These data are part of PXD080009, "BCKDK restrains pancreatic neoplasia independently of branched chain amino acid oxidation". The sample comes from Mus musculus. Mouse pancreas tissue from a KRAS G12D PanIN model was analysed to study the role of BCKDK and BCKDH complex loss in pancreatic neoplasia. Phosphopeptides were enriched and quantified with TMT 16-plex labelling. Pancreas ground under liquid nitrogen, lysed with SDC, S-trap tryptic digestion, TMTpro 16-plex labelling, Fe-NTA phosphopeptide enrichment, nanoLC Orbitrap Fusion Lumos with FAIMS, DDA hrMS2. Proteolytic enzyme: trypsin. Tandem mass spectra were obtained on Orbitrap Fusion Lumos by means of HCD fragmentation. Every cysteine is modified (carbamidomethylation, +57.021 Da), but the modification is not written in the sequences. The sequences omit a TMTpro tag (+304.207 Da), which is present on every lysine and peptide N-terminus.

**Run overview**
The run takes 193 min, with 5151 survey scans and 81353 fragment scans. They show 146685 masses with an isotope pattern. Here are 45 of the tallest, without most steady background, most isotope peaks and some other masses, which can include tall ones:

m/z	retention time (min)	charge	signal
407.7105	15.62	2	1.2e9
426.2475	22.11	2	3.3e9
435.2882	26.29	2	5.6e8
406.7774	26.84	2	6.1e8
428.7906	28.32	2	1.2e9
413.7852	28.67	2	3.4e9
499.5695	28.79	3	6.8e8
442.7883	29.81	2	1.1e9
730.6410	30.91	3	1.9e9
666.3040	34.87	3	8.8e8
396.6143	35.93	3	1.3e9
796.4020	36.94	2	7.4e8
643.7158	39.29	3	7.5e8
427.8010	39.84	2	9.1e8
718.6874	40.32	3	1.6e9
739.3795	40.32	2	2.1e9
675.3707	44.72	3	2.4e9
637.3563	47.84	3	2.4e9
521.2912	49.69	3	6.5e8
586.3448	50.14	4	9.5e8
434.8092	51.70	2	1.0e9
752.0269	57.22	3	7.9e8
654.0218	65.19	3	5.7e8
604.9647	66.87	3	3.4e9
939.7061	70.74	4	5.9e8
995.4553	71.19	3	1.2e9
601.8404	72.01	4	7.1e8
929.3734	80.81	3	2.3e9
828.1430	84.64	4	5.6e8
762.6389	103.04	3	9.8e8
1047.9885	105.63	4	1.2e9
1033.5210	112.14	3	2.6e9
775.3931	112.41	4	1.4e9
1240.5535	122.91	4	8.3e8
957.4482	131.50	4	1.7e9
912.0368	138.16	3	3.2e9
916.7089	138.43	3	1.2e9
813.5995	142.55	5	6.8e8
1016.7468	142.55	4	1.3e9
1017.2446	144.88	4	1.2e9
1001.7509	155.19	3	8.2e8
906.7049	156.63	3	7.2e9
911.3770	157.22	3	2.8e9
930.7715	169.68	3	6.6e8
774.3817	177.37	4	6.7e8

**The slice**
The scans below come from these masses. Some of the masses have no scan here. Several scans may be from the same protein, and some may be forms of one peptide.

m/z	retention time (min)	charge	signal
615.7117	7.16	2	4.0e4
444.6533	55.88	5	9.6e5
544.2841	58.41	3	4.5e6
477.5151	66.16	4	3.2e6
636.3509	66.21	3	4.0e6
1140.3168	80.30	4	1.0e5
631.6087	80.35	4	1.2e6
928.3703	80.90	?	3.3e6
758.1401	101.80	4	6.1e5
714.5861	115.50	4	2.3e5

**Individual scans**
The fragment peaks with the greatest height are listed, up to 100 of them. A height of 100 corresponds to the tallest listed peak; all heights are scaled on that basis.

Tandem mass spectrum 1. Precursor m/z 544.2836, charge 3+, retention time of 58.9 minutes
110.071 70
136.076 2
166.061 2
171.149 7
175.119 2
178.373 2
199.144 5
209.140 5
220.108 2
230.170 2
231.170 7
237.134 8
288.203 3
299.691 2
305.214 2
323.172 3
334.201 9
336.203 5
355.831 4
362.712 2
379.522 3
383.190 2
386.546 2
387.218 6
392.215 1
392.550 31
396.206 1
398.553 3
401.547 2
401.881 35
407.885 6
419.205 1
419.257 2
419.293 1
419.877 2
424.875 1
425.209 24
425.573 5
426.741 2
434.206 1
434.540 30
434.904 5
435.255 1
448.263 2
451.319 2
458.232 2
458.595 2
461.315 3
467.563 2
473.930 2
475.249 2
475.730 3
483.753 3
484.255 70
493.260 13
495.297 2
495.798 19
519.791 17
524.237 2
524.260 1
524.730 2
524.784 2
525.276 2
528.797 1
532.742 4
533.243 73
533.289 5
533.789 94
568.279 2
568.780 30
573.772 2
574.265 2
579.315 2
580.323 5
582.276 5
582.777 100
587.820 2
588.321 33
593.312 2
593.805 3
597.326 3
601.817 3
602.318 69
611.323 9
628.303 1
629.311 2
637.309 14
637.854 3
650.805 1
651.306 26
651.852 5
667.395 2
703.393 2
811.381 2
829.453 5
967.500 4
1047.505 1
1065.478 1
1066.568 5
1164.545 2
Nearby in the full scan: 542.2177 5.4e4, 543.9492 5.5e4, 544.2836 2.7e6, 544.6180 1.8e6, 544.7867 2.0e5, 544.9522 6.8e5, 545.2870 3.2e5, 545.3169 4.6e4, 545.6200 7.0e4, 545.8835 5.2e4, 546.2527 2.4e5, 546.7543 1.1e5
Sequence: RHS[Phospho]GQDVHVVL, 99%
Source protein: NSFL1 cofactor p47 (Nsfl1c, Q9CZ44)
Annotated peaks:
Imm-H: 110.071
internal-VV-CO: 171.149
internal-VV: 199.144
internal-VH-CO: 209.140
y2: 231.170
internal-VH: 237.134
b2²⁺: 299.691
whole tag: 305.214
b3-H3PO4²⁺: 334.201
internal-VHV: 336.203
b4-H3PO4²⁺: 362.712
b3²⁺: 383.190
b5-H3PO4²⁺: 426.741
b1: 461.315
b5²⁺: 475.730
b6-H3PO4²⁺: 484.255
b6-H2O²⁺: 524.237
b6-NH3²⁺: 524.730
b6²⁺: 533.243
b7-H3PO4²⁺: 533.789
b7-H2O²⁺: 573.772
b7-NH3²⁺: 574.265
b7²⁺: 582.777
b8-H3PO4²⁺: 602.318
b8²⁺: 651.306
b9-H3PO4²⁺: 651.852
b3-H3PO4: 667.395
b6-H3PO4: 967.500
b6: 1065.478
b7-H3PO4: 1066.568
b7: 1164.545

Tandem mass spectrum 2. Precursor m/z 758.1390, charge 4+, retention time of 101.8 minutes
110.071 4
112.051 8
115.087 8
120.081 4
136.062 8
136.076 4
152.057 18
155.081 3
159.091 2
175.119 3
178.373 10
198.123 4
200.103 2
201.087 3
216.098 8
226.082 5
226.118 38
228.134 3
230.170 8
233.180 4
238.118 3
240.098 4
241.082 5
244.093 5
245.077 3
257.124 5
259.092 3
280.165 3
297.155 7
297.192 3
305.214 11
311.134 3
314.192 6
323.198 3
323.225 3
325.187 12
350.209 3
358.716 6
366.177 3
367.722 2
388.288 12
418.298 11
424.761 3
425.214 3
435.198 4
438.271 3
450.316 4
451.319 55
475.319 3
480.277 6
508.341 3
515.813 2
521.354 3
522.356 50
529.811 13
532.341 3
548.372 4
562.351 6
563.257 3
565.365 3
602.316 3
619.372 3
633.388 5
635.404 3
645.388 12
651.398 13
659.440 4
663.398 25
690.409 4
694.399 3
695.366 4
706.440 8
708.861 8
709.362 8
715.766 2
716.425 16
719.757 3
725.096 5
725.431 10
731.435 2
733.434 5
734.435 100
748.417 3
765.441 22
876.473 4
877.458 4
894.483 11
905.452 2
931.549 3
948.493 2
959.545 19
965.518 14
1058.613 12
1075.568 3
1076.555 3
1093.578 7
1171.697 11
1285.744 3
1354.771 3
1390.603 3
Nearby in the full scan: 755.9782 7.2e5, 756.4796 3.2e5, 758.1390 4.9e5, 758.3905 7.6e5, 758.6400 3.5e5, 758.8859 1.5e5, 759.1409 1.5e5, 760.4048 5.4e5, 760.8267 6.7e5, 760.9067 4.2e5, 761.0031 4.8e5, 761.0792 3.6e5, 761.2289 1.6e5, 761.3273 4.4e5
Sequence: LGSTAPQVLNTSS[Phospho]PAQQAENEAK, 70%; or LGSTAPQVLNTS[Phospho]SPAQQAENEAK, 20%; or LGSTAPQVLNT[Phospho]SSPAQQAENEAK, 10%
The doubt is over which residue is modified.
Source protein: NSFL1 cofactor p47 (Nsfl1c, Q9CZ44)
Annotated peaks, taking the likeliest candidate:
internal-PQ-CO: 198.123
internal-AQ: 200.103
internal-AE: 201.087
internal-NT: 216.098
internal-EN-H2O: 226.082
internal-PQ: 226.118
internal-QV: 228.134
internal-EN: 244.093
internal-QQ: 257.124
internal-APQ: 297.155
whole tag: 305.214
internal-PQV: 325.187
b1: 418.298
internal-PAQQ: 425.214
internal-PQVL: 438.271
y1: 451.319
b2: 475.319
y2: 522.356
b3: 562.351
y8-H2O²⁺: 602.316
y3-H2O: 633.388
a4: 635.404
b4-H2O: 645.388
y3: 651.398
b4: 663.398
y10²⁺: 695.366
a5: 706.440
b5-H2O: 716.425
b5: 734.435
y4-NH3: 748.417
y4: 765.441
y5-H2O: 876.473
y5-NH3: 877.458
y5: 894.483
a7: 931.549
y6-NH3: 948.493
b7: 959.545
y6: 965.518
b8: 1058.613
y7-H2O: 1075.568
y7-NH3: 1076.555
y7: 1093.578
b9: 1171.697
b10: 1285.744

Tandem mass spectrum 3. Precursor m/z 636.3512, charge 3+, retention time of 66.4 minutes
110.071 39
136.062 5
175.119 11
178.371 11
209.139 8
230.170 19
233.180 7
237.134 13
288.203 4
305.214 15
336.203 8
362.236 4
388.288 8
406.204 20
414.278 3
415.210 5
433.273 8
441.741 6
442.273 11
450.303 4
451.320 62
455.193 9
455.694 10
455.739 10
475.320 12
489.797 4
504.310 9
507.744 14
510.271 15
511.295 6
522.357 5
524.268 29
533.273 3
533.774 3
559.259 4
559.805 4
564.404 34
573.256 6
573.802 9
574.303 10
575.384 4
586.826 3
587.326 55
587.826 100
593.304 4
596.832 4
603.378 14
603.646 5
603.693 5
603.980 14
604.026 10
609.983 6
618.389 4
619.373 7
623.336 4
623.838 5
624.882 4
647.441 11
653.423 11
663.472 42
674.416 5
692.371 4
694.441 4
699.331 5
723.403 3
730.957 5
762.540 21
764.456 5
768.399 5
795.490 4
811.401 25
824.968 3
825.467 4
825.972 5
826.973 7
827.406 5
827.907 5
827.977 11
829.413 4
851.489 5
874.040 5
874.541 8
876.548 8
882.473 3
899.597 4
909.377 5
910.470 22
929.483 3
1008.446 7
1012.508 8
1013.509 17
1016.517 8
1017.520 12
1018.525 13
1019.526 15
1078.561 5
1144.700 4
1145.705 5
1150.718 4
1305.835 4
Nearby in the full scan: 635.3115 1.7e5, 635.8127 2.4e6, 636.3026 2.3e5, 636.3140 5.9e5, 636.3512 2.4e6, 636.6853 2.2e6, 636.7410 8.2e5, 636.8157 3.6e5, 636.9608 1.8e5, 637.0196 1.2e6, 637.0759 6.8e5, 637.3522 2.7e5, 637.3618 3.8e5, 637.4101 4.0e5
Sequence: HS[Phospho]GQDVHVVLK, 99%
Source protein: NSFL1 cofactor p47 (Nsfl1c, Q9CZ44)
Annotated peaks:
Imm-H: 110.071
whole tag: 305.214
internal-VHV: 336.203
b5-H3PO4²⁺: 406.204
a1: 414.278
b1: 442.273
y5²⁺: 450.303
y1: 451.320
b5²⁺: 455.193
b5²⁺+i: 455.694
b6-H3PO4²⁺: 455.739
b2-H3PO4: 511.295
b7-H3PO4²⁺: 524.268
y2: 564.404
b7²⁺: 573.256
b8-H3PO4²⁺: 573.802
b8-H3PO4²⁺+i: 574.303
precursor-H3PO4³⁺: 603.693
precursor-H3PO4³⁺+i: 604.026
b9-H3PO4²⁺: 623.336
b9-H3PO4²⁺+i: 623.838
y3: 663.472
y4: 762.540
b5-H3PO4: 811.401
y5: 899.597
b5: 909.377
b6-H3PO4: 910.470
b6: 1008.446

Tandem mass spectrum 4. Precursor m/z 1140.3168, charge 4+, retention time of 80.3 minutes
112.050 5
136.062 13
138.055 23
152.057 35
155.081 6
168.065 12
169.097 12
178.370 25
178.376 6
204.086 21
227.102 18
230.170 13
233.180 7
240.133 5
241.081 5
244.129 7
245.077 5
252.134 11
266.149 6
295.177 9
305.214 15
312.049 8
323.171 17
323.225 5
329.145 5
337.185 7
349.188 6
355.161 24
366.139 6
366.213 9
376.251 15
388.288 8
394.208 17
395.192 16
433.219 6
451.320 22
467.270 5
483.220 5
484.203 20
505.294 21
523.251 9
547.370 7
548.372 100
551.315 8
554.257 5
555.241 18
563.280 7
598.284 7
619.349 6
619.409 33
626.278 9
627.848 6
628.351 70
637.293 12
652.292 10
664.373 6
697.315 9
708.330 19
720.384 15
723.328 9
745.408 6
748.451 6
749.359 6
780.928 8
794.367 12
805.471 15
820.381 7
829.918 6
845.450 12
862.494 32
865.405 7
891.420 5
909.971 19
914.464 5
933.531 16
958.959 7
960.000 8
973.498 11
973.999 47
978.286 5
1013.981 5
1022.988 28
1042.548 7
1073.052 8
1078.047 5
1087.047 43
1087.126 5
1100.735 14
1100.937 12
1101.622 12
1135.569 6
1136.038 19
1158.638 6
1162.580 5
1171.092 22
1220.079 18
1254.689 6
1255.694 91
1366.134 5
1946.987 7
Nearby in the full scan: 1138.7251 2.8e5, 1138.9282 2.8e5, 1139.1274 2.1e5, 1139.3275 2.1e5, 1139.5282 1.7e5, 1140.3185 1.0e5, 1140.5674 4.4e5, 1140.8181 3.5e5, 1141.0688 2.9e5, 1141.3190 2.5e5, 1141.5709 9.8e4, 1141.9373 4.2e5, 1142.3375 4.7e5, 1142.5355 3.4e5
Sequence: AEPEKS[Phospho]EGAAEEQPEPAPAPEQEAAAPGPAAGGEAPK, 99%
Source protein: Brain acid soluble protein 1 (Basp1, Q91XV3)
Annotated peaks:
internal-PG: 155.081
internal-PA: 169.097
internal-EP: 227.102
internal-APA: 240.133
internal-PGP: 252.134
internal-PAP: 266.149
whole tag: 305.214
internal-APGP: 323.171
internal-QEA: 329.145
internal-PAPA: 337.185
internal-EQP: 355.161
y4-NH3²⁺: 366.213
b1: 376.251
internal-PGPAA: 394.208
internal-PEPA: 395.192
y1: 451.320
y7²⁺: 467.270
internal-PAAGGE: 483.220
internal-EEQP: 484.203
b2: 505.294
internal-PAPEQ: 523.251
y2: 548.372
y9²⁺: 551.315
internal-PEQEA: 555.241
internal-PEPAPA: 563.280
y11-H2O²⁺: 619.349
y3: 619.409
internal-PEQEAA: 626.278
y11²⁺: 628.351
internal-PAPEQE: 652.292
b9-H3PO4²⁺: 745.408
y4: 748.451
b10-H3PO4²⁺: 780.928
y5: 805.471
b10²⁺: 829.918
b11-H3PO4²⁺: 845.450
y6: 862.494
b12-H3PO4²⁺: 909.971
y7: 933.531
b12²⁺: 958.959
b13-H3PO4²⁺: 973.999
b13-H2O²⁺: 1013.981
b13²⁺: 1022.988
b15-H3PO4²⁺: 1087.047
y9: 1101.622
b16-H3PO4²⁺: 1135.569
b15²⁺: 1136.038
y10: 1158.638
b17-H3PO4²⁺: 1171.092
b17²⁺: 1220.079
y11: 1255.694
b13-H3PO4: 1946.987

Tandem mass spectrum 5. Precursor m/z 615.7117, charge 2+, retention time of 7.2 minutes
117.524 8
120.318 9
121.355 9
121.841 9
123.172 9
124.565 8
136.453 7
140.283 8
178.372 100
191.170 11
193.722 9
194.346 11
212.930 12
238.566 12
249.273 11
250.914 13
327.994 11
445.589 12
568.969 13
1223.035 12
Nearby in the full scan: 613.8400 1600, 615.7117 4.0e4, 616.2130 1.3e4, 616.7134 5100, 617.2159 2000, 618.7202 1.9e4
Sequence: unidentified

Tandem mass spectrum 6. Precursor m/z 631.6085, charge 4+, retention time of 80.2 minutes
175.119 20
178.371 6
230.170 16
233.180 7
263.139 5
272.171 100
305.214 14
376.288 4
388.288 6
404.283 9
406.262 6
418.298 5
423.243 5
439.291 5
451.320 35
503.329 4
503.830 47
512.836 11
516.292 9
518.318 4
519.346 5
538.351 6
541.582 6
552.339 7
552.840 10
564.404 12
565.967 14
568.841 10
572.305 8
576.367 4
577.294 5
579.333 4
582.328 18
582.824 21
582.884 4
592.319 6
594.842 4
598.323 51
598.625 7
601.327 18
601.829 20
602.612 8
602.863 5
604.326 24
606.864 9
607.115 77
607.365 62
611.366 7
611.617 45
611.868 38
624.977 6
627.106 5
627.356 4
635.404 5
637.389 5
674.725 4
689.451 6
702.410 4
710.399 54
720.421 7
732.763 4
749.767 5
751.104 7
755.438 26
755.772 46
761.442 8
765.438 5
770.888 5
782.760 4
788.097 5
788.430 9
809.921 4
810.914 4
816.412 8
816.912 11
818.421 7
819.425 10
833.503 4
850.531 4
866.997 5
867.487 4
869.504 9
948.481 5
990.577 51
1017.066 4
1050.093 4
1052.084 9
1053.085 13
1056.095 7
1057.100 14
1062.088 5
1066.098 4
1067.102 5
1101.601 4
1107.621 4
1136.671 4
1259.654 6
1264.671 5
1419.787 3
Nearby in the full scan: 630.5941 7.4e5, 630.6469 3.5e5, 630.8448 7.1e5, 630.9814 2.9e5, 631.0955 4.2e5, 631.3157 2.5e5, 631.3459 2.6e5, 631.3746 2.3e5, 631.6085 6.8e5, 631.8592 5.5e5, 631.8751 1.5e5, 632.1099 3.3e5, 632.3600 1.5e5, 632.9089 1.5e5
Sequence: VTKS[Phospho]PGETSKPRPF, 90%; or VT[Phospho]KSPGETSKPRPF, 10%
The doubt is over which residue is modified.
Source protein: NSFL1 cofactor p47 (Nsfl1c, Q9CZ44)
Annotated peaks, taking the likeliest candidate:
y2: 263.139
whole tag: 305.214
a1: 376.288
b1: 404.283
b4-H3PO4²⁺: 503.830
y4: 516.292
y6²⁺: 518.318
y7²⁺: 568.841
precursor-H3PO4⁴⁺: 607.115
precursor-H3PO4⁴⁺+i: 607.365
precursor-H2O⁴⁺: 627.106
precursor-NH3⁴⁺: 627.356
b11³⁺: 702.410
y10²⁺: 710.399
b9²⁺: 788.430
b11²⁺: 1053.085
y7: 1136.671
y10: 1419.787

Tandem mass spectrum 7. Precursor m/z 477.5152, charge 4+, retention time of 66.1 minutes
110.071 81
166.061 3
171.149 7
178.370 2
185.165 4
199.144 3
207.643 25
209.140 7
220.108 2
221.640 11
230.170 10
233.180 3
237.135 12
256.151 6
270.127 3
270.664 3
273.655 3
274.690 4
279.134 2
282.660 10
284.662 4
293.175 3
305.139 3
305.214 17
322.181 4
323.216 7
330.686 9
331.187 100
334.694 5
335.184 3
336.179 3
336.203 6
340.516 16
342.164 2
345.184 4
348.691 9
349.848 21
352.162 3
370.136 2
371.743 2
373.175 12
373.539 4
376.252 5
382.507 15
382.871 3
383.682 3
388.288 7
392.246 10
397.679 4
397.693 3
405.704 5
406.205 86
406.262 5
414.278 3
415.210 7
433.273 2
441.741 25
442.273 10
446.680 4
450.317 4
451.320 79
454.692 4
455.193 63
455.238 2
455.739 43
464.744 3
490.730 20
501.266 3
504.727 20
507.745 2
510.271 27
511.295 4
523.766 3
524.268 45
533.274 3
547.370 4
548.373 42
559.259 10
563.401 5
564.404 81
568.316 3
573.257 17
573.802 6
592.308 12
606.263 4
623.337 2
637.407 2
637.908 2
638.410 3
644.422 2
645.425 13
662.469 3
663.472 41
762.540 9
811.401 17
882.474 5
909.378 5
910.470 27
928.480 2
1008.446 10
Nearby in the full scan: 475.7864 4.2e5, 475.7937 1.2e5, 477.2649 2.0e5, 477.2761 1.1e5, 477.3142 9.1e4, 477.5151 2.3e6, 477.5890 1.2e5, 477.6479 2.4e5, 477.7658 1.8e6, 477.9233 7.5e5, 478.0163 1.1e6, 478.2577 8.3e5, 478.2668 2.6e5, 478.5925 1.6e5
The same neutral mass as scan 3, at another charge and at about the same time. Shared peaks include that scan's b5, b5²⁺, b6, b7²⁺, y1, y2, y3 and y4.
Sequence: HS[Phospho]GQDVHVVLK, 99%
Source protein: NSFL1 cofactor p47 (Nsfl1c, Q9CZ44)
Annotated peaks:
Imm-H: 110.071
internal-VV-CO: 171.149
internal-VV: 199.144
internal-VH-CO: 209.140
b1²⁺: 221.640
internal-VH: 237.135
b2-H3PO4²⁺: 256.151
b3-H3PO4²⁺: 284.662
b2²⁺: 305.139
whole tag: 305.214
internal-VHV: 336.203
b4-H3PO4²⁺: 348.691
internal-DVH: 352.162
b7³⁺: 382.507
b4²⁺: 397.679
b5-H3PO4²⁺: 406.205
a1: 414.278
b1: 442.273
b5-NH3²⁺: 446.680
y1: 451.320
b5²⁺: 455.193
b6-H3PO4²⁺: 455.739
b6²⁺: 504.727
b2-H3PO4: 511.295
b7-H3PO4²⁺: 524.268
y2: 564.404
b3-H3PO4: 568.316
b7²⁺: 573.257
b8-H3PO4²⁺: 573.802
b9-H3PO4²⁺: 623.337
y3: 663.472
y4: 762.540
b5-H3PO4: 811.401
b5: 909.378
b6-H3PO4: 910.470
b6: 1008.446

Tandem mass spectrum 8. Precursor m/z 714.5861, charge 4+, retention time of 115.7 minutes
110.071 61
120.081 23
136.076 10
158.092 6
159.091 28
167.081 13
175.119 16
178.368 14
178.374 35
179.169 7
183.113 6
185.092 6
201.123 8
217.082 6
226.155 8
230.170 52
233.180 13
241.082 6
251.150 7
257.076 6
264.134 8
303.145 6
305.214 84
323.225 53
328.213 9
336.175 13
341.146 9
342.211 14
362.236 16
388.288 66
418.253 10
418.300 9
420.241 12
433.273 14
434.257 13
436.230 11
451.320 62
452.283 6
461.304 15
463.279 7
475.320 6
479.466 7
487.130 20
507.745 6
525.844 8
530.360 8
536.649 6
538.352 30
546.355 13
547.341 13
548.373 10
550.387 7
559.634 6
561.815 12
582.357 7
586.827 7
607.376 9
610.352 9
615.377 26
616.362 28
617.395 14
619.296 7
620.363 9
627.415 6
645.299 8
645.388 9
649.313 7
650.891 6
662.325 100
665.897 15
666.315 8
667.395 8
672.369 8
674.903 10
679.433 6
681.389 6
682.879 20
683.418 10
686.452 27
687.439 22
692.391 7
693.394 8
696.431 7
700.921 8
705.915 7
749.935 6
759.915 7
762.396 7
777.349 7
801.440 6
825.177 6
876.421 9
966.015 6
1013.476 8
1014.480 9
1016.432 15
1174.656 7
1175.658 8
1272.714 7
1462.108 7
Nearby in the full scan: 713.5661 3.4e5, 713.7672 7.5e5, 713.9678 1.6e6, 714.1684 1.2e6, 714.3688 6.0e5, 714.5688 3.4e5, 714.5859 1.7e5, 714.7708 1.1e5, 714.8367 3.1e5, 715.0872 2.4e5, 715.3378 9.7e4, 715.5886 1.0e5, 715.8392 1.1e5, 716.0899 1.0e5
Sequence: QLHIEGAS[Phospho]LELS[Phospho]DDDTESK, 80%; or QLHIEGAS[Phospho]LELSDDDT[Phospho]ESK, 15%
The doubt is over which residue is modified.
Source protein: Myosin-10 (Myh10, Q61879)
Annotated peaks, taking the likeliest candidate:
Imm-H: 110.071
whole tag: 305.214
b3²⁺: 342.211
b1: 433.273
y1: 451.320
b5²⁺: 463.279
y2: 538.352
b2: 546.355
b8-H3PO4²⁺: 561.815
y3: 667.395
b10-H3PO4²⁺: 682.879
b3: 683.418

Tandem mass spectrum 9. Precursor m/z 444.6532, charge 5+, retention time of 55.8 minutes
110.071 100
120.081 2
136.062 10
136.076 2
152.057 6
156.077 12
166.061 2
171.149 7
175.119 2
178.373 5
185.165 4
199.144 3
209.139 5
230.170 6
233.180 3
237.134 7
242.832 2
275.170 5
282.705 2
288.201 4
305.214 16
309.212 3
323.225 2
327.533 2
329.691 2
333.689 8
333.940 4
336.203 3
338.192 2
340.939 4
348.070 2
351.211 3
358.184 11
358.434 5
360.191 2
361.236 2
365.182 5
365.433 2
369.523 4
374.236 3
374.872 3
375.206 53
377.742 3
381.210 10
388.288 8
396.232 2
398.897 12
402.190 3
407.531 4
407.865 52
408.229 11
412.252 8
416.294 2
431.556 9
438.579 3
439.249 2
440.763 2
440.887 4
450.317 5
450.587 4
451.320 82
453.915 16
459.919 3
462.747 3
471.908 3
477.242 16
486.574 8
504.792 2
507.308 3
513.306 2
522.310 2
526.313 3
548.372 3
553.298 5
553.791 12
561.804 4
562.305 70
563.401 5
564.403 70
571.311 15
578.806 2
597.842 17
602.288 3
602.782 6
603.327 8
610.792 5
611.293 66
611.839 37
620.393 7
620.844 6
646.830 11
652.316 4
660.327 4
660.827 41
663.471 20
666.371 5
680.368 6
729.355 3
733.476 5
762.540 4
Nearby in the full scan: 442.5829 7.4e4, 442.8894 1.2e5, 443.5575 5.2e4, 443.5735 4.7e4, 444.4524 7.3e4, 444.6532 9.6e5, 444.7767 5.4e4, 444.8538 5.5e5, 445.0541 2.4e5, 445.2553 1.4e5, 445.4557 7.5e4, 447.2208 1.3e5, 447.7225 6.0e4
Relative to scan 3, this peptide measures about 312.20 Da heavier. Shared peaks include that scan's y1, y2, y3 and y4. Moved by the same mass, divided by the ion's charge: that scan's b5²⁺ to 611.293 (b7²⁺ here), b7²⁺ to 729.355 (b9²⁺ here).
Sequence: RRHS[Phospho]GQDVHVVLK, 99%
Source protein: NSFL1 cofactor p47 (Nsfl1c, Q9CZ44)
Annotated peaks:
Imm-H: 110.071
internal-VV-CO: 171.149
internal-VV: 199.144
internal-VH-CO: 209.139
internal-VH: 237.134
y2²⁺: 282.705
whole tag: 305.214
b2²⁺: 309.212
internal-VHV: 336.203
b6³⁺: 369.523
b3²⁺: 377.742
b7³⁺: 407.865
b4-H3PO4²⁺: 412.252
b5-H3PO4²⁺: 440.763
b8³⁺: 440.887
y1: 451.320
b9³⁺: 486.574
b6-H3PO4²⁺: 504.792
b7-H3PO4²⁺: 562.305
y2: 564.403
b7-H2O²⁺: 602.288
b7-NH3²⁺: 602.782
b7²⁺: 611.293
b8-H3PO4²⁺: 611.839
b8-NH3²⁺: 652.316
b8²⁺: 660.827
y3: 663.471
b9-H3PO4²⁺: 680.368
b9²⁺: 729.355
y4: 762.540

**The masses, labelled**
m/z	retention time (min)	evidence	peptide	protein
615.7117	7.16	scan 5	unassigned	-
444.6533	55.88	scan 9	RRHS[Phospho]GQDVHVVLK	Nsfl1c
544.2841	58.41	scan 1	RHS[Phospho]GQDVHVVL	Nsfl1c
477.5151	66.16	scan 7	HS[Phospho]GQDVHVVLK	Nsfl1c
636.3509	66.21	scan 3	HS[Phospho]GQDVHVVLK	Nsfl1c
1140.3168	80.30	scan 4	AEPEKS[Phospho]EGAAEEQPEPAPAPEQEAAAPGPAAGGEAPK	Basp1
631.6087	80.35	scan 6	VTKS[Phospho]PGETSKPRPF (site uncertain)	Nsfl1c
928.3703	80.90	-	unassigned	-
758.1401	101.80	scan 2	LGSTAPQVLNTSS[Phospho]PAQQAENEAK (site uncertain)	Nsfl1c
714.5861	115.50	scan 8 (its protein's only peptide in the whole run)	QLHIEGAS[Phospho]LELS[Phospho]DDDTESK (site uncertain)	Myh10 (rests on one peptide)

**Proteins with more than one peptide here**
- Scans 1, 2, 3, 6, 7 and 9: 5 peptides of NSFL1 cofactor p47 (Nsfl1c, Q9CZ44). These scans cover residues 137-150, 173-185 and 260-282 of its 370 residues.